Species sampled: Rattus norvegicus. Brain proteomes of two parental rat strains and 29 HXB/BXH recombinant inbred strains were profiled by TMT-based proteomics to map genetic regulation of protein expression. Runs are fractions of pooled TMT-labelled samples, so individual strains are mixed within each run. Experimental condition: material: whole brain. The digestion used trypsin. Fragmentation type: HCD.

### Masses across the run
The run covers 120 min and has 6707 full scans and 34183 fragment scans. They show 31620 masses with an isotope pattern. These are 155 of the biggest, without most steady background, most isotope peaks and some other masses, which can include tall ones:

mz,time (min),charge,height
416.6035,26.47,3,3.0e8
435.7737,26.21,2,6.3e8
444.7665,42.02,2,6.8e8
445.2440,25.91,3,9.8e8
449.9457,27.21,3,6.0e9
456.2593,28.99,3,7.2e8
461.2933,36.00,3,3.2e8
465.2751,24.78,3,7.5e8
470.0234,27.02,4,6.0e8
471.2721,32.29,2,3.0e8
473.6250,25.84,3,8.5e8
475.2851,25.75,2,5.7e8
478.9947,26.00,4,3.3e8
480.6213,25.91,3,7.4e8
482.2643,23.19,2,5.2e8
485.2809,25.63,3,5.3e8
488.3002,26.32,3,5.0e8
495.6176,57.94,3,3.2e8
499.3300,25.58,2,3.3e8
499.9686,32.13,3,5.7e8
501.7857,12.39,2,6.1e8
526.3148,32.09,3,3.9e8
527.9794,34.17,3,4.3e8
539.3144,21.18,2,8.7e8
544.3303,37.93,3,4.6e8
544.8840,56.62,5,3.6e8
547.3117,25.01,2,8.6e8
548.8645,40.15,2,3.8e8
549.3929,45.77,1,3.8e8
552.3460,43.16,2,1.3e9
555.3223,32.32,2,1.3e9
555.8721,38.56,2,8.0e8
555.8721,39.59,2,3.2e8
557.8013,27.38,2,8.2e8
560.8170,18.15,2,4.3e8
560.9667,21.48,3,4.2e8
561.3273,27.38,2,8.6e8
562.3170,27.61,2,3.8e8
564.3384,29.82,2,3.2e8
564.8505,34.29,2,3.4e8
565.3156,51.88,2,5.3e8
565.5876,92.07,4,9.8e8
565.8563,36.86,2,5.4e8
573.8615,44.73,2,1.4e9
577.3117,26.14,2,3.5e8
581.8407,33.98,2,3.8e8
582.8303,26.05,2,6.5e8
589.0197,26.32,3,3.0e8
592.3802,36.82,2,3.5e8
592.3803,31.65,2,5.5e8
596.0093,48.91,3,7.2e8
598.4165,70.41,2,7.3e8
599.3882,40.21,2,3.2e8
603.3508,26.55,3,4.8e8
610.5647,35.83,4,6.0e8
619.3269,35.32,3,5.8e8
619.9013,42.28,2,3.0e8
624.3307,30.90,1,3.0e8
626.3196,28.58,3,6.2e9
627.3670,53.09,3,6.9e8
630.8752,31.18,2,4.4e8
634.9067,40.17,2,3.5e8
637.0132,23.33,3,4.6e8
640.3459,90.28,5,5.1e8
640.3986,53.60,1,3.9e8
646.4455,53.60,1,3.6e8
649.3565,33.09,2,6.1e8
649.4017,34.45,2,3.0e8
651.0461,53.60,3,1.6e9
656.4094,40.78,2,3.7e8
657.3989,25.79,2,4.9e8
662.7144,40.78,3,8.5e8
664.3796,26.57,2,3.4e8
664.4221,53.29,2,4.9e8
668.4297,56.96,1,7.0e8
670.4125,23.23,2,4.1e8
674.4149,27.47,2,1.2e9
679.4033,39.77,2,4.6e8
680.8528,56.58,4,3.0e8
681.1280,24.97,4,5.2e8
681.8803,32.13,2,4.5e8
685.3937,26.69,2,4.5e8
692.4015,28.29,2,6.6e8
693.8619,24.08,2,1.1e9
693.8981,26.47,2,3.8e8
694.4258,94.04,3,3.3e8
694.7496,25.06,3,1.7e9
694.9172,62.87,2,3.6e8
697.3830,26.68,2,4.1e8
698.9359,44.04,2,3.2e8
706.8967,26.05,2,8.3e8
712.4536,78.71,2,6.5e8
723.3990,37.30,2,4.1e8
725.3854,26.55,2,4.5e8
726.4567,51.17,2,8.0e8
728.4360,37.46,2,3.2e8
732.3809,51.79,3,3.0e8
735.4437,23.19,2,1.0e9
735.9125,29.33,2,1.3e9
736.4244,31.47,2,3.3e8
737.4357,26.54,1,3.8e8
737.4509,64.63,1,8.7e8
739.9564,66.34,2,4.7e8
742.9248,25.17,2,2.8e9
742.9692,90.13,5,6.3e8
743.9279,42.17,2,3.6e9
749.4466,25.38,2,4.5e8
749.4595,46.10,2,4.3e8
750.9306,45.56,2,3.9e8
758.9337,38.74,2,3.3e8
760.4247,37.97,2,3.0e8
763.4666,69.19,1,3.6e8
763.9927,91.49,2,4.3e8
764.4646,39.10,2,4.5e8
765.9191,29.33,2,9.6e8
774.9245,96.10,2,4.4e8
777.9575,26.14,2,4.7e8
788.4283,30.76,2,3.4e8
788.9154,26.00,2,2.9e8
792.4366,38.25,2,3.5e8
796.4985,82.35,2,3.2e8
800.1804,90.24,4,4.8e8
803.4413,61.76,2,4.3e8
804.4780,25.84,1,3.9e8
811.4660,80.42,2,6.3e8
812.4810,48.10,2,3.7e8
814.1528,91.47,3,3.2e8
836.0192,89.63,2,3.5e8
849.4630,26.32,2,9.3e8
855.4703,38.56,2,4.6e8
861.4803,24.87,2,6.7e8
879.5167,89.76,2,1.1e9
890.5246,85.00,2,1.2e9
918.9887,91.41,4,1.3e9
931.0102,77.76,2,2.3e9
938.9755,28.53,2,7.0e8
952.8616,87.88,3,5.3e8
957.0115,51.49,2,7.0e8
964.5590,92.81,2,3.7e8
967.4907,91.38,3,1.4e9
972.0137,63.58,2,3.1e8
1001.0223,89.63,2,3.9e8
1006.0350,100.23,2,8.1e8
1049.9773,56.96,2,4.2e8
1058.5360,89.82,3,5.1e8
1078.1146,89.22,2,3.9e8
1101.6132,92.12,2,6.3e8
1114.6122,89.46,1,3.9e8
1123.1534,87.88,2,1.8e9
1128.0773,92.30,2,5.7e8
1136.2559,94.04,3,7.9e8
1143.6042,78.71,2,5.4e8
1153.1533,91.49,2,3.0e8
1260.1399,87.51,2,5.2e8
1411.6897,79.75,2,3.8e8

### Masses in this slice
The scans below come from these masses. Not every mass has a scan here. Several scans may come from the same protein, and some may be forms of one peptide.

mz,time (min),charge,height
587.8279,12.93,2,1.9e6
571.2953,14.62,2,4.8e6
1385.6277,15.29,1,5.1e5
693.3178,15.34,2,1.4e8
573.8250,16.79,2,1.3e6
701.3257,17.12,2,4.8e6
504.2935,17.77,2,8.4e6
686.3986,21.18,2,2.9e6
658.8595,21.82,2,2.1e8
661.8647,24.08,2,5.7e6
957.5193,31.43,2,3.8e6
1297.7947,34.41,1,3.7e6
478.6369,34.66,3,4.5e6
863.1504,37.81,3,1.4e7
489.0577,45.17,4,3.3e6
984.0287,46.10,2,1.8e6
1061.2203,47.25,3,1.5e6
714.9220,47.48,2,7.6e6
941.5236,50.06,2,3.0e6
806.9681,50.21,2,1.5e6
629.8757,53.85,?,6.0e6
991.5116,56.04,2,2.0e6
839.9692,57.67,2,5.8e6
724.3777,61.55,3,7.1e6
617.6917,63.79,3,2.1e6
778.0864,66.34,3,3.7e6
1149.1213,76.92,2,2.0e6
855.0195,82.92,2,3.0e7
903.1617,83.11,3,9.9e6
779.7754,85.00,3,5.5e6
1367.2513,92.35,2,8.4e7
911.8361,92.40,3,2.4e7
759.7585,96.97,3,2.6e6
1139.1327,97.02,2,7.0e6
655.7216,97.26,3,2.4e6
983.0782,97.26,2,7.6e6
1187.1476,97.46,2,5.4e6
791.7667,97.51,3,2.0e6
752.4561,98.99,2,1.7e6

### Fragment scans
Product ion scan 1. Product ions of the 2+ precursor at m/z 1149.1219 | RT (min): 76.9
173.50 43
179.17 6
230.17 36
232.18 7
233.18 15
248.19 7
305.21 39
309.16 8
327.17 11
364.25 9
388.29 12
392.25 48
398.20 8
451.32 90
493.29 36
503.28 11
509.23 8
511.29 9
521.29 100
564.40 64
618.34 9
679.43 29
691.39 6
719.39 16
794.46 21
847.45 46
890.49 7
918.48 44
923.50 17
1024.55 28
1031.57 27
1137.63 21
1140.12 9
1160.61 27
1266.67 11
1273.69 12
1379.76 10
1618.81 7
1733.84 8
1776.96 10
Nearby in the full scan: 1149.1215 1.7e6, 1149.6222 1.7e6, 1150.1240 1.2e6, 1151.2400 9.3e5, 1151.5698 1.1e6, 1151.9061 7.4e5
Putative peptide: [TMTpro]-SEPTQALELTEDDIK[TMTpro] (0.99)
Source protein: Thioredoxin-like protein 1 (Txnl1, Q920J4)
Fragment ions: 451.32 -> y1, 564.40 -> y2, 679.43 -> y3, 794.46 -> y4, 923.50 -> y5, 1024.55 -> y6, 1137.63 -> y7, 1266.67 -> y8, 1379.76 -> y9, 1776.96 -> y13, 392.25 -> b1, 521.29 -> b2, 618.34 -> b3, 719.39 -> b4, 847.45 -> b5, 918.48 -> b6, 1031.57 -> b7, 1160.61 -> b8, 1273.69 -> b9, 1618.81 -> b12, 1733.84 -> b13, 503.28 -> b2-H2O, 364.25 -> a1, 493.29 -> a2, 691.39 -> a4, 890.49 -> a6, 1140.12 -> parent-H2O^2, 309.16 -> int PTQ-H2O, 327.17 -> int PTQ, 398.20 -> int PTQA, 511.29 -> int PTQAL, 305.21 -> intact tag

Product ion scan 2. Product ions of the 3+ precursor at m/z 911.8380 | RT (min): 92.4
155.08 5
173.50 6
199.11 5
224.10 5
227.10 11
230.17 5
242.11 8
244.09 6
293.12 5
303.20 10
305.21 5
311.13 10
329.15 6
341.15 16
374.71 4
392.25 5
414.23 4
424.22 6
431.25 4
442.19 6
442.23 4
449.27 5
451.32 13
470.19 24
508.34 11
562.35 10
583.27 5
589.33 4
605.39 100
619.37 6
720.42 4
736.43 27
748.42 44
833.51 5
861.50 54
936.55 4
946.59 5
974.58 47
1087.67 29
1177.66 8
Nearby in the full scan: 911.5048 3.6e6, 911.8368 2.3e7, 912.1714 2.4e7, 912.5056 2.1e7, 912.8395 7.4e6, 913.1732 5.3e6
Putative peptide: [TMTpro]-SGLGELILPENEPGSSIMPGK[TMTpro] (0.99)
Source protein: Fumarate hydratase, mitochondrial (Fh, P14408)
Fragment ions: 451.32 -> y1, 508.34 -> y2, 605.39 -> y3, 303.20 -> y3^2, 736.43 -> y4, 936.55 -> y6, 1177.66 -> y9, 589.33 -> y9^2, 392.25 -> b1, 449.27 -> b2, 562.35 -> b3, 619.37 -> b4, 748.42 -> b5, 861.50 -> b6, 974.58 -> b7, 1087.67 -> b8, 431.25 -> b2-H2O, 720.42 -> a5, 833.51 -> a6, 946.59 -> a7, 155.08 -> int PG, 199.11 -> int PE-CO, 224.10 -> int PGS-H2O, 227.10 -> int PE, 242.11 -> int PGS, 244.09 -> int EN, 329.15 -> int PGSS, 341.15 -> int PEN, 442.23 -> int PGSSI, 470.19 -> int PENE, 305.21 -> intact tag

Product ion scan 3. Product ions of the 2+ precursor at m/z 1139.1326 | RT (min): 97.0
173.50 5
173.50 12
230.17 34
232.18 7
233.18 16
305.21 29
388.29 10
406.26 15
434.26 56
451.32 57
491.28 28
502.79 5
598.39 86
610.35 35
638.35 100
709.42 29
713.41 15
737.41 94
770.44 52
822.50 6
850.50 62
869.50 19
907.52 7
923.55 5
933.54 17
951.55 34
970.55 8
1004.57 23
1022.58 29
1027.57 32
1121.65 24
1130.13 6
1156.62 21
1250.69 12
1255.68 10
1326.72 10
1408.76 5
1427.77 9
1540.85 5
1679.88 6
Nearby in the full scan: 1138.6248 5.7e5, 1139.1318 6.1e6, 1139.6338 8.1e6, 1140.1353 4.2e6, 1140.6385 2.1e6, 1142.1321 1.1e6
Putative peptide: [TMTpro]-EGFVLTAVEGTVGDFK[TMTpro] (0.99)
Source protein: Nodal modulator 1 (Nomo1, D3ZSA9)
Fragment ions: 451.32 -> y1, 598.39 -> y2, 713.41 -> y3, 770.44 -> y4, 869.50 -> y5, 970.55 -> y6, 1027.57 -> y7, 1156.62 -> y8, 1255.68 -> y9, 1326.72 -> y10, 1427.77 -> y11, 1540.85 -> y12, 434.26 -> b1, 491.28 -> b2, 638.35 -> b3, 737.41 -> b4, 850.50 -> b5, 951.55 -> b6, 1022.58 -> b7, 1121.65 -> b8, 1250.69 -> b9, 1408.76 -> b11, 1679.88 -> b14, 933.54 -> b6-H2O, 1004.57 -> b7-H2O, 406.26 -> a1, 610.35 -> a3, 709.42 -> a4, 822.50 -> a5, 923.55 -> a6, 1130.13 -> parent-H2O^2, 305.21 -> intact tag

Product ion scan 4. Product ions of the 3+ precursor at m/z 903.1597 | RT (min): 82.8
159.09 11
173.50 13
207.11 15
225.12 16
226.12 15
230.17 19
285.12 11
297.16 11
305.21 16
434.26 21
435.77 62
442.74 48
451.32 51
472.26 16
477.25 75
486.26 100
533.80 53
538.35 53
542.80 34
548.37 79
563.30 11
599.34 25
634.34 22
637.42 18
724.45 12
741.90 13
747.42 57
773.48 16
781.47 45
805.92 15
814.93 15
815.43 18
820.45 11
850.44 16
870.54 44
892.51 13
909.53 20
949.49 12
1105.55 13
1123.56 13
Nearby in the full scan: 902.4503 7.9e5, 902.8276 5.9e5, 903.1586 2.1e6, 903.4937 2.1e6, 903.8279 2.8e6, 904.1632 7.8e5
Putative peptide: [TMTpro]-EEALHSIISNTEAVQGSVSK[TMTpro] (0.99)
Source protein: Heat shock protein 75 kDa, mitochondrial (Trap1, Q5XHZ0)
Fragment ions: 451.32 -> y1, 538.35 -> y2, 637.42 -> y3, 724.45 -> y4, 781.47 -> y5, 909.53 -> y6, 434.26 -> b1, 563.30 -> b2, 634.34 -> b3, 747.42 -> b4, 442.74 -> b5^2, 486.26 -> b6^2, 542.80 -> b7^2, 599.34 -> b8^2, 814.93 -> b12^2, 850.44 -> b13^2, 892.51 -> y6-NH3, 477.25 -> b6-H2O^2, 533.80 -> b7-H2O^2, 805.92 -> b12-H2O^2, 305.21 -> intact tag, 815.43 -> b12^2 iso1

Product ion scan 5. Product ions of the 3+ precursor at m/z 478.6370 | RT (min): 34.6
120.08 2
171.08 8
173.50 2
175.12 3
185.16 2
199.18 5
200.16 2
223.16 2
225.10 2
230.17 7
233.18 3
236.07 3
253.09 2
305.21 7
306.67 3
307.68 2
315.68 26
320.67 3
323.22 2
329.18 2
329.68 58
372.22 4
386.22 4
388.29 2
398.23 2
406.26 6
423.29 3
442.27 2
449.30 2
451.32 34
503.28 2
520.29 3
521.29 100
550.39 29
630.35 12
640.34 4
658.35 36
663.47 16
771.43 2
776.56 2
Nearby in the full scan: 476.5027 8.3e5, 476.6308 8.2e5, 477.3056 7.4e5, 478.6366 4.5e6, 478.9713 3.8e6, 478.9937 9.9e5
Putative peptide: [TMTpro]-TDHIIVK[TMTpro] (0.98)
Source protein: Microfibrillar-associated protein 3-like (Mfap3l, Q6AYP2)
Fragment ions: 451.32 -> y1, 550.39 -> y2, 663.47 -> y3, 776.56 -> y4, 406.26 -> b1, 521.29 -> b2, 658.35 -> b3, 329.68 -> b3^2, 771.43 -> b4, 386.22 -> b4^2, 503.28 -> b2-H2O, 640.34 -> b3-H2O, 320.67 -> b3-H2O^2, 630.35 -> a3, 225.10 -> int DH-CO, 253.09 -> int DH, 305.21 -> intact tag

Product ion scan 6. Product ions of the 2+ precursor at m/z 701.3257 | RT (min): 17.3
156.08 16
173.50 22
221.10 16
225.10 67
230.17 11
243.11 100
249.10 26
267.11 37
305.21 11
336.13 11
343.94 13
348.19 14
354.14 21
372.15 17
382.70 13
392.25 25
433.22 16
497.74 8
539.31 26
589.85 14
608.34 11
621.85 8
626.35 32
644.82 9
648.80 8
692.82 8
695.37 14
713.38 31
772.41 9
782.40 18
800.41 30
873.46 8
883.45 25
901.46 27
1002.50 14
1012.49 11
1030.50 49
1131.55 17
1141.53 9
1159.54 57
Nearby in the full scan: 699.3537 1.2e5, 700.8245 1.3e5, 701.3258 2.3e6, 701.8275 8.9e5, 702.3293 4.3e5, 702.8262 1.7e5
Putative peptide: [TMTpro]-SFSSSTEEHS (0.99)
Source protein: Small glutamine-rich tetratricopeptide repeat-containing protein beta (Sgtb, Q80W98)
Fragment ions: 243.11 -> y2, 372.15 -> y3, 392.25 -> b1, 539.31 -> b2, 626.35 -> b3, 713.38 -> b4, 800.41 -> b5, 901.46 -> b6, 1030.50 -> b7, 1159.54 -> b8, 648.80 -> b9^2, 225.10 -> y2-H2O, 354.14 -> y3-H2O, 608.34 -> b3-H2O, 695.37 -> b4-H2O, 782.40 -> b5-H2O, 883.45 -> b6-H2O, 1012.49 -> b7-H2O, 1141.53 -> b8-H2O, 772.41 -> a5, 873.46 -> a6, 1002.50 -> a7, 1131.55 -> a8, 249.10 -> int EH-H2O, 267.11 -> int EH, 305.21 -> intact tag

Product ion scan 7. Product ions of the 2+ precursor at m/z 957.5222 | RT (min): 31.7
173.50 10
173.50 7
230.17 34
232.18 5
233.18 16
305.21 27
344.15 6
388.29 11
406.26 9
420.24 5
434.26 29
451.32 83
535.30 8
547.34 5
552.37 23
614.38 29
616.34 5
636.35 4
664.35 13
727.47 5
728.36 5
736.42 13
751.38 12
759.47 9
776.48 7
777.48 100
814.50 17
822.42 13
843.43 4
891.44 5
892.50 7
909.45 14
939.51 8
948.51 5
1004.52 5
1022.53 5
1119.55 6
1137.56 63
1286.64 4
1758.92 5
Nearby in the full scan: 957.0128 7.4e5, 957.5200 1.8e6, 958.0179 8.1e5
Putative peptide: [TMTpro]-ETESASLDPQTK[TMTpro] (0.99)
Source protein: Nidogen-2 (Nid2, B5DFC9)
Fragment ions: 451.32 -> y1, 552.37 -> y2, 777.48 -> y4, 892.50 -> y5, 434.26 -> b1, 535.30 -> b2, 664.35 -> b3, 751.38 -> b4, 822.42 -> b5, 909.45 -> b6, 1022.53 -> b7, 1137.56 -> b8, 759.47 -> y4-H2O, 891.44 -> b6-H2O, 1004.52 -> b7-H2O, 1119.55 -> b8-H2O, 406.26 -> a1, 636.35 -> a3, 948.51 -> parent-H2O^2, 305.21 -> intact tag

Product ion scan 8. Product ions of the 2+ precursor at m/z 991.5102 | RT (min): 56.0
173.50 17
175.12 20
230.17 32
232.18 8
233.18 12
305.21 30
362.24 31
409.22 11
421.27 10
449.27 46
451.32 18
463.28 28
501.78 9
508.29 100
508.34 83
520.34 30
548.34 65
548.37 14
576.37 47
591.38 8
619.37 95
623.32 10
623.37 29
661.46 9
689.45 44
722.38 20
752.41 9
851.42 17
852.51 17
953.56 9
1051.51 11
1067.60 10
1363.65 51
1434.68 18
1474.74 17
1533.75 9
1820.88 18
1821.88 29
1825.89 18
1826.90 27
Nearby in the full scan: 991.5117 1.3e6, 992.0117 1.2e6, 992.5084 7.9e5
Putative peptide: [TMTpro]-GSVAPSQAEEVDVFSR (0.99)
Source protein: AP2-associated protein kinase 1 (Aak1, A0A8I6A6D5)
Fragment ions: 175.12 -> y1, 409.22 -> y3, 508.29 -> y4, 623.32 -> y5, 722.38 -> y6, 851.42 -> y7, 1051.51 -> y9, 1363.65 -> y12, 1434.68 -> y13, 1533.75 -> y14, 362.24 -> b1, 449.27 -> b2, 548.34 -> b3, 619.37 -> b4, 1474.74 -> b12, 421.27 -> a2, 520.34 -> a3, 591.38 -> a4, 305.21 -> intact tag

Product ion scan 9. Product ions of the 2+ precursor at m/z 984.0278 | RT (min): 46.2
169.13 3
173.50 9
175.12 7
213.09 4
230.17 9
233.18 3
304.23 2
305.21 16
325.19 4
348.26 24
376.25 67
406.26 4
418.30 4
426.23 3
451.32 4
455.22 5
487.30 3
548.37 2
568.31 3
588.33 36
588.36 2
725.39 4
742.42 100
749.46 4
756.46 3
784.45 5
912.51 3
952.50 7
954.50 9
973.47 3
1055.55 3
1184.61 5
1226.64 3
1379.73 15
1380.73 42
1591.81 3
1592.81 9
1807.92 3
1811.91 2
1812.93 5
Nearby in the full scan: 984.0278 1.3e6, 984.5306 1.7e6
Putative peptide: [TMTpro]-APDPVQTPDPASAQLR (0.99)
Source protein: Acyl-CoA (8-3)-desaturase (Fads1, Q920R3)
Fragment ions: 175.12 -> y1, 487.30 -> y4, 742.42 -> y7, 954.50 -> y9, 1055.55 -> y10, 1379.73 -> y13, 1591.81 -> y15, 376.25 -> b1, 588.33 -> b3, 784.45 -> b5, 912.51 -> b6, 725.39 -> y7-NH3, 348.26 -> a1, 756.46 -> a5, 213.09 -> int PD, 325.19 -> int PVQ, 426.23 -> int PVQT, 455.22 -> int PASAQ, 568.31 -> int PASAQL, 305.21 -> intact tag

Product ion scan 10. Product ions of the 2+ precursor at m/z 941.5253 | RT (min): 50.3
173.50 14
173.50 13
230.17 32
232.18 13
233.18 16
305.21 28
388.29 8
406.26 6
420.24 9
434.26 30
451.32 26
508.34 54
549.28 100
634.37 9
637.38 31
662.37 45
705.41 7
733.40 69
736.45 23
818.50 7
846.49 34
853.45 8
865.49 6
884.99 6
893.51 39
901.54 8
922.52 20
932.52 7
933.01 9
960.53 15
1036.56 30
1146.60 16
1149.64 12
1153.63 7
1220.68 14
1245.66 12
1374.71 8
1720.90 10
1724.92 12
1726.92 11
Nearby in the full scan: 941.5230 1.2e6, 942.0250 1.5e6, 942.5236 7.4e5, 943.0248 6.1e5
Putative peptide: [TMTpro]-EDIAINGEVEGK[TMTpro] (0.99)
Source protein: Neurofilament medium polypeptide (Nefm, P12839)
Fragment ions: 451.32 -> y1, 508.34 -> y2, 637.38 -> y3, 736.45 -> y4, 865.49 -> y5, 922.52 -> y6, 1036.56 -> y7, 1149.64 -> y8, 1220.68 -> y9, 434.26 -> b1, 549.28 -> b2, 662.37 -> b3, 733.40 -> b4, 846.49 -> b5, 960.53 -> b6, 1146.60 -> b8, 1245.66 -> b9, 1374.71 -> b10, 406.26 -> a1, 634.37 -> a3, 705.41 -> a4, 818.50 -> a5, 932.52 -> parent-H2O^2, 933.01 -> parent-NH3^2, 305.21 -> intact tag

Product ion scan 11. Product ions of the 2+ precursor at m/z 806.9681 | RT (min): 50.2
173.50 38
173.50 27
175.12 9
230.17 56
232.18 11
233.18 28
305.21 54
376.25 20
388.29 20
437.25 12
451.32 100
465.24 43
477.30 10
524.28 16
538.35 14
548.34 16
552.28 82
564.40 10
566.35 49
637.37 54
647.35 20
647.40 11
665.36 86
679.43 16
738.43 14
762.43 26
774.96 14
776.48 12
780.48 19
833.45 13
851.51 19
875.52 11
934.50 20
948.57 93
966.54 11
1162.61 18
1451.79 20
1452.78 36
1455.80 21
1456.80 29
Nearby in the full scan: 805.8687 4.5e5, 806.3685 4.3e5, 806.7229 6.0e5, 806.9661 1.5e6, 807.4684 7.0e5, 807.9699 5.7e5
Putative peptide: [TMTpro]-C[Carbamidomethyl]SLPATIDK[TMTpro] (0.99)
Source protein: Fructose-2,6-bisphosphatase TIGAR (Tigar, A0A0G2K8S8)
Fragment ions: 451.32 -> y1, 566.35 -> y2, 679.43 -> y3, 780.48 -> y4, 851.51 -> y5, 948.57 -> y6, 465.24 -> b1, 552.28 -> b2, 665.36 -> b3, 833.45 -> b5, 934.50 -> b6, 1162.61 -> b8, 548.34 -> y2-H2O, 647.35 -> b3-H2O, 437.25 -> a1, 524.28 -> a2, 637.37 -> a3, 305.21 -> intact tag

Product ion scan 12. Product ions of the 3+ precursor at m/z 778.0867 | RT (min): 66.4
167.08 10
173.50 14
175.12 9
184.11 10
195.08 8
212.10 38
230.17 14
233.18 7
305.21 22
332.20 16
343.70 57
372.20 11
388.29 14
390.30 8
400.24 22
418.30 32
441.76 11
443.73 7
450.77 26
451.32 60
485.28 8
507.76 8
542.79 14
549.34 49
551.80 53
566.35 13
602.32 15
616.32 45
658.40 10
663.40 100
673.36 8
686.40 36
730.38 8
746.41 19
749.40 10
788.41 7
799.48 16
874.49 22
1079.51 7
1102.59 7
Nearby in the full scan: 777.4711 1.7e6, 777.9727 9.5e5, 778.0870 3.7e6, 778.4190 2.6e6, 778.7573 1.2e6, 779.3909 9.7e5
Putative peptide: [TMTpro]-LMHLTSDELNPNPDK[TMTpro] (0.99)
Source protein: NudC domain-containing protein 1 (Nudcd1, A0A9K3Y8F7)
Fragment ions: 451.32 -> y1, 566.35 -> y2, 663.40 -> y3, 332.20 -> y3^2, 874.49 -> y5, 418.30 -> b1, 549.34 -> b2, 686.40 -> b3, 343.70 -> b3^2, 799.48 -> b4, 400.24 -> b4^2, 450.77 -> b5^2, 1102.59 -> b7, 551.80 -> b7^2, 616.32 -> b8^2, 441.76 -> b5-H2O^2, 485.28 -> b6-H2O^2, 542.79 -> b7-H2O^2, 390.30 -> a1, 658.40 -> a3, 184.11 -> int NP-CO, 212.10 -> int NP, 305.21 -> intact tag

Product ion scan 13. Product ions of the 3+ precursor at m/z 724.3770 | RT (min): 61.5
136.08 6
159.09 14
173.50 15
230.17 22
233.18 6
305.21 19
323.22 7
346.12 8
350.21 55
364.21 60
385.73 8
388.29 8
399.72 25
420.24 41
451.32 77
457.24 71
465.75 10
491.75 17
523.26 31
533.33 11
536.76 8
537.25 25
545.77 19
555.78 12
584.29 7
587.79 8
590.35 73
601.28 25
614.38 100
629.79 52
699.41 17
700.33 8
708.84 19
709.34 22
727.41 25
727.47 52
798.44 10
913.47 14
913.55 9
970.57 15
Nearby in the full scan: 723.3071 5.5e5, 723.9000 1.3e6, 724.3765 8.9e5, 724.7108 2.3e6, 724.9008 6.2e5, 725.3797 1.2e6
Putative peptide: [TMTpro]-DLGHADC[Carbamidomethyl]QGWLYK[TMTpro] (0.99)
Source protein: Interactor protein for cytohesin exchange factors 1 (Ipcef1, Q80VL0)
Fragment ions: 451.32 -> y1, 614.38 -> y2, 727.47 -> y3, 913.55 -> y4, 970.57 -> y5, 420.24 -> b1, 533.33 -> b2, 590.35 -> b3, 727.41 -> b4, 364.21 -> b4^2, 798.44 -> b5, 399.72 -> b5^2, 913.47 -> b6, 457.24 -> b6^2, 537.25 -> b7^2, 601.28 -> b8^2, 629.79 -> b9^2, 699.41 -> a4, 346.12 -> int C[Carbamidomethyl]QG, 136.08 -> Imm-Y, 159.09 -> Imm-W, 305.21 -> intact tag

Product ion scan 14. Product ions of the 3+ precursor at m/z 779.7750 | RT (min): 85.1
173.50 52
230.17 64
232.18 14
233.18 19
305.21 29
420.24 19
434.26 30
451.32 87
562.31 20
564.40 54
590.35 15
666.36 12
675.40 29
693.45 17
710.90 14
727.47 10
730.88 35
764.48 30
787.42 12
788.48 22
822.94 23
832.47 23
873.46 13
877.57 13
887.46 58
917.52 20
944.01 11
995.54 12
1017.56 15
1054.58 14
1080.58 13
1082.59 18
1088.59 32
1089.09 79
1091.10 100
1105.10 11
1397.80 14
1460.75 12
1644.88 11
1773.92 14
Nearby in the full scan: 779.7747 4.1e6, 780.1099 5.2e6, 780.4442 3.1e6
Putative peptide: [TMTpro]-EQLLEREEEIAELK[TMTpro] (0.99)
Source protein: Liprin-alpha-3 (Ppfia3, Q91Z79)
Fragment ions: 451.32 -> y1, 564.40 -> y2, 693.45 -> y3, 764.48 -> y4, 877.57 -> y5, 710.90 -> y9^2, 434.26 -> b1, 562.31 -> b2, 675.40 -> b3, 788.48 -> b4, 917.52 -> b5, 666.36 -> b8^2, 1460.75 -> b9, 730.88 -> b9^2, 787.42 -> b10^2, 1644.88 -> b11, 822.94 -> b11^2, 1773.92 -> b12, 887.46 -> b12^2, 944.01 -> b13^2, 305.21 -> intact tag

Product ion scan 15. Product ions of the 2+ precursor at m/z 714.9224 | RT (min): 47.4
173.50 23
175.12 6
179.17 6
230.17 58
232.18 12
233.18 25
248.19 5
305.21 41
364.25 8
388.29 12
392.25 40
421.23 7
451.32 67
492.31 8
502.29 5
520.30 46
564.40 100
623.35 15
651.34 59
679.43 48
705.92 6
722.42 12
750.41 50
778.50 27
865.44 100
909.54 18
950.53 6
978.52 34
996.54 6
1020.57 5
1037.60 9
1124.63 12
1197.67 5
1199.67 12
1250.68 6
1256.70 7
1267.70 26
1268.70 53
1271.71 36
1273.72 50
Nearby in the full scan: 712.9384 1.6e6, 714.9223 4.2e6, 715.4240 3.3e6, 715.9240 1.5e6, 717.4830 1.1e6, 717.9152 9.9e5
Putative peptide: [TMTpro]-SQMVDLK[TMTpro] (0.99)
Source protein: F-box only protein 6 (Fbxo6, Q923V4)
Fragment ions: 451.32 -> y1, 564.40 -> y2, 679.43 -> y3, 778.50 -> y4, 909.54 -> y5, 1037.60 -> y6, 392.25 -> b1, 520.30 -> b2, 651.34 -> b3, 750.41 -> b4, 865.44 -> b5, 978.52 -> b6, 1020.57 -> y6-NH3, 502.29 -> b2-H2O, 364.25 -> a1, 492.31 -> a2, 623.35 -> a3, 722.42 -> a4, 950.53 -> a6, 705.92 -> parent-H2O^2, 305.21 -> intact tag

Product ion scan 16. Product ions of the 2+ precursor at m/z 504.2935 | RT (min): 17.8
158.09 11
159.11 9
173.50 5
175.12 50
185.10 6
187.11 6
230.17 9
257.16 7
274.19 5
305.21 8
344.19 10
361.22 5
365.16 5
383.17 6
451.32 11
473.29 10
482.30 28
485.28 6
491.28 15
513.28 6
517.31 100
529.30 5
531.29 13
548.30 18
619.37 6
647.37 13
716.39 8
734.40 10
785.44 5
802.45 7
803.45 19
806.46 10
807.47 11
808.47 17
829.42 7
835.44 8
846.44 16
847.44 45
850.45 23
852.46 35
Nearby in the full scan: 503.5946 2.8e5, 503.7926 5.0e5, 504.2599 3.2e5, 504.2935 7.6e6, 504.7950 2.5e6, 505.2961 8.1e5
Putative peptide: [TMTpro]-ADGVSVR (0.95)
Source protein: Liprin-alpha-3 (Ppfia3, Q91Z79)
Fragment ions: 175.12 -> y1, 274.19 -> y2, 361.22 -> y3, 517.31 -> y5, 491.28 -> b2, 548.30 -> b3, 647.37 -> b4, 734.40 -> b5, 158.09 -> y1-NH3, 257.16 -> y2-NH3, 344.19 -> y3-NH3, 716.39 -> b5-H2O, 619.37 -> a4, 159.11 -> int VS-CO, 187.11 -> int VS, 305.21 -> intact tag

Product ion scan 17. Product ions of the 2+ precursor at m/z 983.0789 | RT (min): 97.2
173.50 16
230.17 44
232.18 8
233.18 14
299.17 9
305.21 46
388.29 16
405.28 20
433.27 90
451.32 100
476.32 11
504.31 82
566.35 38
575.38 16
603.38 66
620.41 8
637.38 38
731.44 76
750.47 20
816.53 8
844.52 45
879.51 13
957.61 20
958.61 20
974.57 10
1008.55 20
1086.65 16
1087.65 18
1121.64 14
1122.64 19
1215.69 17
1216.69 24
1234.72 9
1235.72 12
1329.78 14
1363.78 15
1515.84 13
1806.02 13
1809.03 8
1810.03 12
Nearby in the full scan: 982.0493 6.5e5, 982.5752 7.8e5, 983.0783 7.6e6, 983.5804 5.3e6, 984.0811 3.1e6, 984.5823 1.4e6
Putative peptide: [TMTpro]-QAVQILEELADK[TMTpro] (0.99)
Source protein: Endophilin-A2 (Sh3gl1, O35964)
Fragment ions: 451.32 -> y1, 566.35 -> y2, 637.38 -> y3, 750.47 -> y4, 879.51 -> y5, 1008.55 -> y6, 1121.64 -> y7, 1234.72 -> y8, 433.27 -> b1, 504.31 -> b2, 603.38 -> b3, 731.44 -> b4, 844.52 -> b5, 957.61 -> b6, 1086.65 -> b7, 1215.69 -> b8, 405.28 -> a1, 476.32 -> a2, 575.38 -> a3, 816.53 -> a5, 299.17 -> int AVQ, 305.21 -> intact tag, 958.61 -> b6 iso1, 1087.65 -> b7 iso1, 1216.69 -> b8 iso1, 1235.72 -> y8 iso1

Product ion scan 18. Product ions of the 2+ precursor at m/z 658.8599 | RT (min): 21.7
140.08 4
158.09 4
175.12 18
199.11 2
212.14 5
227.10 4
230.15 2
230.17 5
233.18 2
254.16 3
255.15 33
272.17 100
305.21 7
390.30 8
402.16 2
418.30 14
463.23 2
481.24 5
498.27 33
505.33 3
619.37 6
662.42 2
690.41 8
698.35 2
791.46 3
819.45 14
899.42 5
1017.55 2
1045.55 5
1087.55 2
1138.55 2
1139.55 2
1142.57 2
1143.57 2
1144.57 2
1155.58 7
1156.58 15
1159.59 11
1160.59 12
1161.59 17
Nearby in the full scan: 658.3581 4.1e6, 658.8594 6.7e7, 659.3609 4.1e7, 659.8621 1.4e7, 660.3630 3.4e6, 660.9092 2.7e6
Putative peptide: [TMTpro]-ISNAEPEPR (0.99)
Source protein: Septin-8 (Septin8, B0BNF1)
Fragment ions: 175.12 -> y1, 272.17 -> y2, 498.27 -> y4, 698.35 -> y6, 899.42 -> y8, 418.30 -> b1, 505.33 -> b2, 619.37 -> b3, 690.41 -> b4, 819.45 -> b5, 1045.55 -> b7, 158.09 -> y1-NH3, 254.16 -> y2-H2O, 255.15 -> y2-NH3, 481.24 -> y4-NH3, 390.30 -> a1, 662.42 -> a4, 791.46 -> a5, 1017.55 -> a7, 199.11 -> int EP-CO, 227.10 -> int EP, 402.16 -> int SNAE, 305.21 -> intact tag

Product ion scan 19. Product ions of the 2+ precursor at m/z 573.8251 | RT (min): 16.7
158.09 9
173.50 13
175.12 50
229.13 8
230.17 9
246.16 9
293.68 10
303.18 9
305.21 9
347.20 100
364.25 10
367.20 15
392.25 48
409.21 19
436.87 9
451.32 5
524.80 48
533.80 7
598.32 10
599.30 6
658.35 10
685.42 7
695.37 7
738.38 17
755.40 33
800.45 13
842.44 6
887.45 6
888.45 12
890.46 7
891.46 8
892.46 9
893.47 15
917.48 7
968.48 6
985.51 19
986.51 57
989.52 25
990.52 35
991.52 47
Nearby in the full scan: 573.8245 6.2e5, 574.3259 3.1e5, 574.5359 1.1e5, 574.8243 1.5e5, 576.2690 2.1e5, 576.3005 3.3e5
Putative peptide: [TMTpro]-SPPVDTAR (0.99)
Source protein: Capping protein regulator and myosin 1 linker 1 (Carmil1, A0A8I6A2B1)
Fragment ions: 175.12 -> y1, 246.16 -> y2, 347.20 -> y3, 658.35 -> y6, 755.40 -> y7, 392.25 -> b1, 685.42 -> b4, 800.45 -> b5, 158.09 -> y1-NH3, 229.13 -> y2-NH3, 738.38 -> y7-NH3, 364.25 -> a1, 409.21 -> int PPVD, 305.21 -> intact tag

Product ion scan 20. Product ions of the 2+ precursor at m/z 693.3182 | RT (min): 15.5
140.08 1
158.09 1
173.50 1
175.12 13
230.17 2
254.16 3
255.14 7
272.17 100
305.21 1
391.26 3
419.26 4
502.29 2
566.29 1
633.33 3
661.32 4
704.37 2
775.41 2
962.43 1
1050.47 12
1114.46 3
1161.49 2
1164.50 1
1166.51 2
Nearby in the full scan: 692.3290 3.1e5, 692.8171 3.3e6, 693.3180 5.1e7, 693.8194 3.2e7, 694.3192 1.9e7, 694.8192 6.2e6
Putative peptide: [TMTpro]-NM[Oxidation]MAAC[Carbamidomethyl]DPR (0.95)
Source protein: Tubulin beta-2A chain (Tubb2a, P85108) (or a close relative)
Fragment ions: 175.12 -> y1, 272.17 -> y2, 419.26 -> b1, 566.29 -> b2, 1114.46 -> b7, 158.09 -> y1-NH3, 254.16 -> y2-H2O, 255.14 -> y2-NH3, 502.29 -> b2-CH4SO, 633.33 -> b3-CH4SO, 704.37 -> b4-CH4SO, 775.41 -> b5-CH4SO, 1050.47 -> b7-CH4SO, 391.26 -> a1, 661.32 -> parent-CH4SO^2, 305.21 -> intact tag

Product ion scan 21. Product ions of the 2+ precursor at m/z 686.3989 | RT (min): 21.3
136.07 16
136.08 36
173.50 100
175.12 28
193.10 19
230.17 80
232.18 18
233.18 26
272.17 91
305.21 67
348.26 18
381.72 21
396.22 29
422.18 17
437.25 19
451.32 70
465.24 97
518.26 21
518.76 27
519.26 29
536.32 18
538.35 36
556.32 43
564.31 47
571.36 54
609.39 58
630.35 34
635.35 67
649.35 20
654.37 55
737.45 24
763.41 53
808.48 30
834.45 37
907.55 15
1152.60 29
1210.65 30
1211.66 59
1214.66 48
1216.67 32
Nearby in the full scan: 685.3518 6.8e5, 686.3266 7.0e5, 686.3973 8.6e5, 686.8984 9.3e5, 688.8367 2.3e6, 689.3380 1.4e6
Putative peptide: [TMTpro]-C[Carbamidomethyl]VAQASK[TMTpro] (0.99)
Source protein: 26S proteasome non-ATPase regulatory subunit 11 (Psmd11, F1LMZ8)
Fragment ions: 451.32 -> y1, 538.35 -> y2, 609.39 -> y3, 737.45 -> y4, 808.48 -> y5, 907.55 -> y6, 465.24 -> b1, 564.31 -> b2, 635.35 -> b3, 763.41 -> b4, 834.45 -> b5, 437.25 -> a1, 536.32 -> a2, 305.21 -> intact tag

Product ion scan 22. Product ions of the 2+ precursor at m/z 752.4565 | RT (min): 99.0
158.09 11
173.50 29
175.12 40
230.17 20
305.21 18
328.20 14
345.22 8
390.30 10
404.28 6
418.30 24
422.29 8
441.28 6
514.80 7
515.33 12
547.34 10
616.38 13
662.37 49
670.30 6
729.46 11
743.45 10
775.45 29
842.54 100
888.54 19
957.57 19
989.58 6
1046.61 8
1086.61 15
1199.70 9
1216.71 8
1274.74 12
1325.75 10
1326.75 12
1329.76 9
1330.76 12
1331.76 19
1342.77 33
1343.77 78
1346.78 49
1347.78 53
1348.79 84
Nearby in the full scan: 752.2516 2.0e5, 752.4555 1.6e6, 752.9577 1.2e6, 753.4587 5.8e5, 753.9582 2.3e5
Putative peptide: [TMTpro]-LEDILTGLGLR (0.99)
Source protein: Haloacid dehalogenase-like hydrolase domain-containing protein 3 (Hdhd3, A6J7V3)
Fragment ions: 175.12 -> y1, 345.22 -> y3, 515.33 -> y5, 616.38 -> y6, 729.46 -> y7, 842.54 -> y8, 957.57 -> y9, 1086.61 -> y10, 418.30 -> b1, 547.34 -> b2, 662.37 -> b3, 775.45 -> b4, 888.54 -> b5, 989.58 -> b6, 1046.61 -> b7, 1216.71 -> b9, 158.09 -> y1-NH3, 328.20 -> y3-NH3, 441.28 -> y4-NH3, 390.30 -> a1, 743.45 -> parent-H2O^2, 305.21 -> intact tag

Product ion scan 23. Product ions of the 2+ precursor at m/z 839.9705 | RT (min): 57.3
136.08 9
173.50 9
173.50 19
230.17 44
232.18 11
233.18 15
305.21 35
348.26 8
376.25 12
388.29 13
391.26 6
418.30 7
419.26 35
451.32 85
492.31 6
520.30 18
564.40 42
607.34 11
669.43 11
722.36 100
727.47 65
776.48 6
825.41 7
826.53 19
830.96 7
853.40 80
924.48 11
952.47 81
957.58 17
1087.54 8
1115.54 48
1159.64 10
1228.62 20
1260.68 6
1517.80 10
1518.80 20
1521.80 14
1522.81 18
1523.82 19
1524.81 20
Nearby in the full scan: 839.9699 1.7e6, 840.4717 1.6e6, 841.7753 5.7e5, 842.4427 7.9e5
Putative peptide: [TMTpro]-NTSDMVYLK[TMTpro] (0.99)
Source protein: Disks large homolog 3 (Dlg3, Q62936)
Fragment ions: 451.32 -> y1, 564.40 -> y2, 727.47 -> y3, 826.53 -> y4, 957.58 -> y5, 1159.64 -> y7, 1260.68 -> y8, 419.26 -> b1, 520.30 -> b2, 607.34 -> b3, 722.36 -> b4, 853.40 -> b5, 952.47 -> b6, 1115.54 -> b7, 1228.62 -> b8, 391.26 -> a1, 492.31 -> a2, 825.41 -> a5, 924.48 -> a6, 1087.54 -> a7, 830.96 -> parent-H2O^2, 136.08 -> Imm-Y, 305.21 -> intact tag

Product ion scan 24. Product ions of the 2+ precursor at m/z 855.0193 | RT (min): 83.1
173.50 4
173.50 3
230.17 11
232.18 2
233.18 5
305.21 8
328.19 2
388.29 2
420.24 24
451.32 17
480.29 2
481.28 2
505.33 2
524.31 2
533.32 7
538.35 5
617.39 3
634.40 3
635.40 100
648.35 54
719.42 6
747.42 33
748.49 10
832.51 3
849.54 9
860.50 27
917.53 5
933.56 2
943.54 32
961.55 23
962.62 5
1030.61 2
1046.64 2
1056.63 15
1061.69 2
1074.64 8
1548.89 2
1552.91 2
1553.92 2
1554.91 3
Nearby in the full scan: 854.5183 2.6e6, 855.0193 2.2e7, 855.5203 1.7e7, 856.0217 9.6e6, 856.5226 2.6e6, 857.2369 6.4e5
Putative peptide: [TMTpro]-DLDVITIPSK[TMTpro] (0.99)
Source protein: Kinesin-like protein (rCG_44775, A6I5I0)
Fragment ions: 451.32 -> y1, 538.35 -> y2, 635.40 -> y3, 748.49 -> y4, 849.54 -> y5, 962.62 -> y6, 1061.69 -> y7, 420.24 -> b1, 533.32 -> b2, 648.35 -> b3, 747.42 -> b4, 860.50 -> b5, 961.55 -> b6, 1074.64 -> b7, 617.39 -> y3-H2O, 832.51 -> y5-NH3, 943.54 -> b6-H2O, 1056.63 -> b7-H2O, 505.33 -> a2, 719.42 -> a4, 933.56 -> a6, 1046.64 -> a7, 328.19 -> int LDV, 305.21 -> intact tag

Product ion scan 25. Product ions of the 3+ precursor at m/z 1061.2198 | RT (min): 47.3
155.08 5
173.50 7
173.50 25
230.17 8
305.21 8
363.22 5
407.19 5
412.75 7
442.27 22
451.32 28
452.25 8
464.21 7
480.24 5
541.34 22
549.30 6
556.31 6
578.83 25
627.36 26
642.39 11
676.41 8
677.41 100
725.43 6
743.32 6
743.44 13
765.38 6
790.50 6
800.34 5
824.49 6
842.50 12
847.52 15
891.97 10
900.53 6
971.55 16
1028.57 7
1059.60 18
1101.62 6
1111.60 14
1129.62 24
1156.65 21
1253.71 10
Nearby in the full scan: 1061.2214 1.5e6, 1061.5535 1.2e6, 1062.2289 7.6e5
Putative peptide: [TMTpro]-HVTTVEGTPGTTEQEGPPPDGLPEK[TMTpro] (0.99)
Source protein: AT-rich interaction domain 1A (Arid1a, D4A3E3)
Fragment ions: 451.32 -> y1, 677.41 -> y3, 790.50 -> y4, 847.52 -> y5, 1059.60 -> y7, 1156.65 -> y8, 578.83 -> y8^2, 1253.71 -> y9, 627.36 -> y9^2, 442.27 -> b1, 541.34 -> b2, 642.39 -> b3, 743.44 -> b4, 842.50 -> b5, 971.55 -> b6, 1028.57 -> b7, 1129.62 -> b8, 725.43 -> b4-H2O, 363.22 -> b4-H2O^2, 824.49 -> b5-H2O, 412.75 -> b5-H2O^2, 1111.60 -> b8-H2O, 556.31 -> b8-H2O^2, 1101.62 -> a8, 155.08 -> int PG, 407.19 -> int PPPD, 464.21 -> int PPPDG, 480.24 -> int PPDGL, 305.21 -> intact tag

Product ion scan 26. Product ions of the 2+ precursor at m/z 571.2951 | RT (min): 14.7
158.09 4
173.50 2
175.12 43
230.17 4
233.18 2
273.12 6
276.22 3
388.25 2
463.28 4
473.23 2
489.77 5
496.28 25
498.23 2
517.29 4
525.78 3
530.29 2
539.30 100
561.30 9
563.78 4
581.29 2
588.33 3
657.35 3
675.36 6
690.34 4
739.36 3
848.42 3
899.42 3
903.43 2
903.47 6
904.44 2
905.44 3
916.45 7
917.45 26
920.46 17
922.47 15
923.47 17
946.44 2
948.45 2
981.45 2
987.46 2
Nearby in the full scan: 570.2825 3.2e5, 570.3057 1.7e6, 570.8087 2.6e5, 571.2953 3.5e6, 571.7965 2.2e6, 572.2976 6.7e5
Putative peptide: [TMTpro]-M[Oxidation]EASIDR (0.99)
Source protein: Guanine nucleotide-binding protein subunit gamma (Gng2, A6KKL4)
Fragment ions: 175.12 -> y1, 561.30 -> y5, 690.34 -> y6, 581.29 -> b2, 739.36 -> b4, 158.09 -> y1-NH3, 273.12 -> y2-NH3, 473.23 -> y4-NH3, 517.29 -> b2-CH4SO, 588.33 -> b3-CH4SO, 675.36 -> b4-CH4SO, 903.47 -> b6-CH4SO, 539.30 -> parent-CH4SO^2

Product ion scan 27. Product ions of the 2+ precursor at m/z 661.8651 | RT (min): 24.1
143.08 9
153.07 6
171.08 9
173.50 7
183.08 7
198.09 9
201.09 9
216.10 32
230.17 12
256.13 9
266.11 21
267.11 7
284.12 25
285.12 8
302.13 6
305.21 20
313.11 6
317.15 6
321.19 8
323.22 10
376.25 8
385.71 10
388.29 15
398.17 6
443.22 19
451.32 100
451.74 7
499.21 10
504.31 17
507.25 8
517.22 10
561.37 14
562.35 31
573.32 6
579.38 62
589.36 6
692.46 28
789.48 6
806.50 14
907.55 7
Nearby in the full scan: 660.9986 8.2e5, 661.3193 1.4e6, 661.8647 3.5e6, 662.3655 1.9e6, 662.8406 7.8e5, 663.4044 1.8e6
Putative peptide: [Acetyl]-ASTNTNLQK[TMTpro] (0.99)
Source protein: vesicle-fusing ATPase (Vps4b, Q4KLL7)
Fragment ions: 451.32 -> y1, 579.38 -> y2, 692.46 -> y3, 806.50 -> y4, 907.55 -> y5, 201.09 -> b2, 302.13 -> b3, 517.22 -> b5, 561.37 -> y2-H2O, 562.35 -> y2-NH3, 789.48 -> y4-NH3, 183.08 -> b2-H2O, 284.12 -> b3-H2O, 398.17 -> b4-H2O, 499.21 -> b5-H2O, 198.09 -> int TN-H2O, 216.10 -> int TN, 317.15 -> int TNT, 443.22 -> int NTNL, 305.21 -> intact tag

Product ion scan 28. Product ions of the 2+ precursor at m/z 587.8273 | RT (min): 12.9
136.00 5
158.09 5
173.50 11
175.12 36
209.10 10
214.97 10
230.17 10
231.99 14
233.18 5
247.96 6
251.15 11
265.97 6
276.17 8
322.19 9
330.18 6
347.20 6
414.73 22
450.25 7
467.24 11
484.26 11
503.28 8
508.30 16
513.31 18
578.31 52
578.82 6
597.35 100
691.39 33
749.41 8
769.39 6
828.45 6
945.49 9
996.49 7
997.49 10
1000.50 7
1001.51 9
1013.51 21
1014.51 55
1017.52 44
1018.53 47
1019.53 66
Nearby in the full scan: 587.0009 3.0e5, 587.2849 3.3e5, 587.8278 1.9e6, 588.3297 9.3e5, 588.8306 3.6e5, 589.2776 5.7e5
Putative peptide: [TMTpro]-TGDIHATR (0.99)
Source protein: a variant or close relative of Cadherin-6 (Cdh6, P55280)
Fragment ions: 175.12 -> y1, 276.17 -> y2, 347.20 -> y3, 484.26 -> y4, 597.35 -> y5, 769.39 -> y7, 578.31 -> b3, 691.39 -> b4, 828.45 -> b5, 414.73 -> b5^2, 450.25 -> b6^2, 158.09 -> y1-NH3, 330.18 -> y3-NH3, 467.24 -> y4-NH3, 578.82 -> parent-H2O^2, 209.10 -> int HA, 251.15 -> int IH, 322.19 -> int IHA

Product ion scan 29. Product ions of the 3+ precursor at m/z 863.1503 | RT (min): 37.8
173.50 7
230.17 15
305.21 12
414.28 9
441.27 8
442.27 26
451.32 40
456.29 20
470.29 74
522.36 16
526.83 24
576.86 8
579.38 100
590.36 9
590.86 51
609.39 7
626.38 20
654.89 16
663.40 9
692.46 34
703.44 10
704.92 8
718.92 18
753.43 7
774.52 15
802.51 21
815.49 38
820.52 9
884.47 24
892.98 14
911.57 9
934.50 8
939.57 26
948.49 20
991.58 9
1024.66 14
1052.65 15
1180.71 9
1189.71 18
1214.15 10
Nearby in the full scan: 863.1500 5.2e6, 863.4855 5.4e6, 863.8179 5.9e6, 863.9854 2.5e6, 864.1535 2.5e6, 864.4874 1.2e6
Putative peptide: [TMTpro]-REIVHIQAGQC[Carbamidomethyl]GNQIGAK[TMTpro] (0.50) or [TMTpro]-REIVHLQAGQC[Carbamidomethyl]GNQIGAK[TMTpro] (0.50)
These differ only by I and L, which have the same mass.
Source protein: Tubulin beta-2A chain (Tubb2a, P85108) (or a close relative)
Fragment ions, assuming the first: 451.32 -> y1, 522.36 -> y2, 579.38 -> y3, 692.46 -> y4, 820.52 -> y5, 991.58 -> y7, 590.36 -> b2, 703.44 -> b3, 802.51 -> b4, 939.57 -> b5, 470.29 -> b5^2, 1052.65 -> b6, 526.83 -> b6^2, 1180.71 -> b7, 590.86 -> b7^2, 626.38 -> b8^2, 654.89 -> b9^2, 718.92 -> b10^2, 884.47 -> b13^2, 948.49 -> b14^2, 934.50 -> y15-NH3^2, 774.52 -> a4, 911.57 -> a5, 1024.66 -> a6, 305.21 -> intact tag

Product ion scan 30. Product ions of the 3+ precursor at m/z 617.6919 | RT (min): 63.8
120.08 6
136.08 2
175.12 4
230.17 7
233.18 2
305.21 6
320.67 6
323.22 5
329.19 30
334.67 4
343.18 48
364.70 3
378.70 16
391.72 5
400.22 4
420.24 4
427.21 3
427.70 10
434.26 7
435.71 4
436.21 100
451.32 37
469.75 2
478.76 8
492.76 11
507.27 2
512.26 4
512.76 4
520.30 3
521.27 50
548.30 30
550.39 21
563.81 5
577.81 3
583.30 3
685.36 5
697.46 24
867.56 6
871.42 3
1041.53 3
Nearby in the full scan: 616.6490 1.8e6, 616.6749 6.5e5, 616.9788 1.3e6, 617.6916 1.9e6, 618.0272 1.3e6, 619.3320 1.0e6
Putative peptide: [TMTpro]-ENHADLGIFVK[TMTpro] (0.99)
Source protein: Partitioning defective 3 homolog (Pard3, Q9Z340)
Fragment ions: 451.32 -> y1, 550.39 -> y2, 697.46 -> y3, 867.56 -> y5, 434.26 -> b1, 548.30 -> b2, 685.36 -> b3, 343.18 -> b3^2, 378.70 -> b4^2, 871.42 -> b5, 436.21 -> b5^2, 492.76 -> b6^2, 1041.53 -> b7, 521.27 -> b7^2, 577.81 -> b8^2, 334.67 -> b3-NH3^2, 427.21 -> b5-H2O^2, 427.70 -> b5-NH3^2, 512.26 -> b7-H2O^2, 512.76 -> b7-NH3^2, 520.30 -> a2, 120.08 -> Imm-F, 305.21 -> intact tag

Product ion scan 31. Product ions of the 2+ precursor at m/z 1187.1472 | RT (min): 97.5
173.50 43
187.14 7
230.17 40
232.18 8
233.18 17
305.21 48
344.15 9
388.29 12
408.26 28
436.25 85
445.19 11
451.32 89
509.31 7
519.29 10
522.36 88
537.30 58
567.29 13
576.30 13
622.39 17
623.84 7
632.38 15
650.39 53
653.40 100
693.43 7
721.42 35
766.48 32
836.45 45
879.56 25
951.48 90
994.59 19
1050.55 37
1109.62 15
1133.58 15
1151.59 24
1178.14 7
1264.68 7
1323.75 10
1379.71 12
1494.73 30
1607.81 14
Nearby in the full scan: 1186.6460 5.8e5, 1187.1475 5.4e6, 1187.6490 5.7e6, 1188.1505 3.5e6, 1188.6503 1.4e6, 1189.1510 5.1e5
Putative peptide: [TMTpro]-MTLADDVTLDDLIMAK[TMTpro] (0.99)
Source protein: 26S proteasome regulatory subunit 4 (Psmc1, P62193)
Fragment ions: 451.32 -> y1, 522.36 -> y2, 653.40 -> y3, 766.48 -> y4, 879.56 -> y5, 994.59 -> y6, 1109.62 -> y7, 1323.75 -> y9, 436.25 -> b1, 537.30 -> b2, 650.39 -> b3, 721.42 -> b4, 836.45 -> b5, 951.48 -> b6, 1050.55 -> b7, 1151.59 -> b8, 1264.68 -> b9, 1379.71 -> b10, 1494.73 -> b11, 1607.81 -> b12, 519.29 -> b2-H2O, 632.38 -> b3-H2O, 1133.58 -> b8-H2O, 408.26 -> a1, 509.31 -> a2, 622.39 -> a3, 693.43 -> a4, 1178.14 -> parent-H2O^2, 344.15 -> int LDD, 445.19 -> int TLDD, 305.21 -> intact tag

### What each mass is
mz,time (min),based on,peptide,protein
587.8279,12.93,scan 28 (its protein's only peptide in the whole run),[TMTpro]-TGDIHATR,a variant or close relative of Cdh6 (rests on one peptide)
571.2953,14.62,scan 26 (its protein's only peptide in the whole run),[TMTpro]-M[Oxidation]EASIDR,Gng2 (rests on one peptide)
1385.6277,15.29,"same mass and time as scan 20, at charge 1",[TMTpro]-NM[Oxidation]MAAC[Carbamidomethyl]DPR,Tubb2a (or a close relative)
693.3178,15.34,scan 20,[TMTpro]-NM[Oxidation]MAAC[Carbamidomethyl]DPR,Tubb2a (or a close relative)
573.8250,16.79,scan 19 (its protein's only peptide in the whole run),[TMTpro]-SPPVDTAR,Carmil1 (rests on one peptide)
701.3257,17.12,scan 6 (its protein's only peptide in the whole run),[TMTpro]-SFSSSTEEHS,Sgtb (rests on one peptide)
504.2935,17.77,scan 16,[TMTpro]-ADGVSVR,Ppfia3
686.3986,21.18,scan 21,[TMTpro]-C[Carbamidomethyl]VAQASK[TMTpro],Psmd11
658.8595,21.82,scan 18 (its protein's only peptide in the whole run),[TMTpro]-ISNAEPEPR,Septin8 (rests on one peptide)
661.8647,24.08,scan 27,[Acetyl]-ASTNTNLQK[TMTpro],Vps4b
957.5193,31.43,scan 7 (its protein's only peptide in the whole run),[TMTpro]-ETESASLDPQTK[TMTpro],Nid2 (rests on one peptide)
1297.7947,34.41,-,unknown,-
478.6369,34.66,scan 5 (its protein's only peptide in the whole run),[TMTpro]-TDHIIVK[TMTpro],Mfap3l (rests on one peptide)
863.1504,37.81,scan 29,[TMTpro]-REIVHIQAGQC[Carbamidomethyl]GNQIGAK[TMTpro] (I or L uncertain),Tubb2a (or a close relative)
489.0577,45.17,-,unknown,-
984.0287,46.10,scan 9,[TMTpro]-APDPVQTPDPASAQLR,Fads1
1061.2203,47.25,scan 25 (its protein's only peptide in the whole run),[TMTpro]-HVTTVEGTPGTTEQEGPPPDGLPEK[TMTpro],Arid1a (rests on one peptide)
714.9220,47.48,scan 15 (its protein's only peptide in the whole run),[TMTpro]-SQMVDLK[TMTpro],Fbxo6 (rests on one peptide)
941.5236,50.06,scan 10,[TMTpro]-EDIAINGEVEGK[TMTpro],Nefm
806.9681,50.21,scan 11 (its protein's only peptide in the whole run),[TMTpro]-C[Carbamidomethyl]SLPATIDK[TMTpro],Tigar (rests on one peptide)
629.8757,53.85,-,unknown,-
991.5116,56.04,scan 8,[TMTpro]-GSVAPSQAEEVDVFSR,Aak1
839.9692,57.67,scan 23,[TMTpro]-NTSDMVYLK[TMTpro],Dlg3
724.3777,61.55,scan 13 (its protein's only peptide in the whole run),[TMTpro]-DLGHADC[Carbamidomethyl]QGWLYK[TMTpro],Ipcef1 (rests on one peptide)
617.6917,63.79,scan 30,[TMTpro]-ENHADLGIFVK[TMTpro],Pard3
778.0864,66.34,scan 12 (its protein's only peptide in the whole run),[TMTpro]-LMHLTSDELNPNPDK[TMTpro],Nudcd1 (rests on one peptide)
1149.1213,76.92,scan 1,[TMTpro]-SEPTQALELTEDDIK[TMTpro],Txnl1
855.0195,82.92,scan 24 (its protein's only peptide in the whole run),[TMTpro]-DLDVITIPSK[TMTpro],Kinesin-like protein (A6I5I0) (rests on one peptide)
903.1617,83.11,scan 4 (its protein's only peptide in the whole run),[TMTpro]-EEALHSIISNTEAVQGSVSK[TMTpro],Trap1 (rests on one peptide)
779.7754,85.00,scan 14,[TMTpro]-EQLLEREEEIAELK[TMTpro],Ppfia3
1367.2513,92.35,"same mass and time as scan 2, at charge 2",[TMTpro]-SGLGELILPENEPGSSIMPGK[TMTpro],Fh
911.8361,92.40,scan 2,[TMTpro]-SGLGELILPENEPGSSIMPGK[TMTpro],Fh
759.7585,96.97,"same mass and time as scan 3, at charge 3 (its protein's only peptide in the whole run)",[TMTpro]-EGFVLTAVEGTVGDFK[TMTpro],Nomo1 (rests on one peptide)
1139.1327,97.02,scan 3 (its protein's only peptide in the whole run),[TMTpro]-EGFVLTAVEGTVGDFK[TMTpro],Nomo1 (rests on one peptide)
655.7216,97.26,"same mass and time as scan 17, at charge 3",[TMTpro]-QAVQILEELADK[TMTpro],Sh3gl1
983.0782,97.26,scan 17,[TMTpro]-QAVQILEELADK[TMTpro],Sh3gl1
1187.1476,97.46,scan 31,[TMTpro]-MTLADDVTLDDLIMAK[TMTpro],Psmc1
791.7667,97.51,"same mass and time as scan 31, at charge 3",[TMTpro]-MTLADDVTLDDLIMAK[TMTpro],Psmc1
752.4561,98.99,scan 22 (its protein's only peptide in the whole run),[TMTpro]-LEDILTGLGLR,Hdhd3 (rests on one peptide)

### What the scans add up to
- Scans 14 and 16: 2 peptides of Liprin-alpha-3 (Ppfia3, Q91Z79). These scans cover residues 94-107 and 1182-1188 of its 1192 residues.
- Scans 20 and 29: 2 peptides of Tubulin beta-2A chain (Tubb2a, P85108). These scans cover residues 2-19 and 298-306 of its 445 residues. Each could also come from a close relative.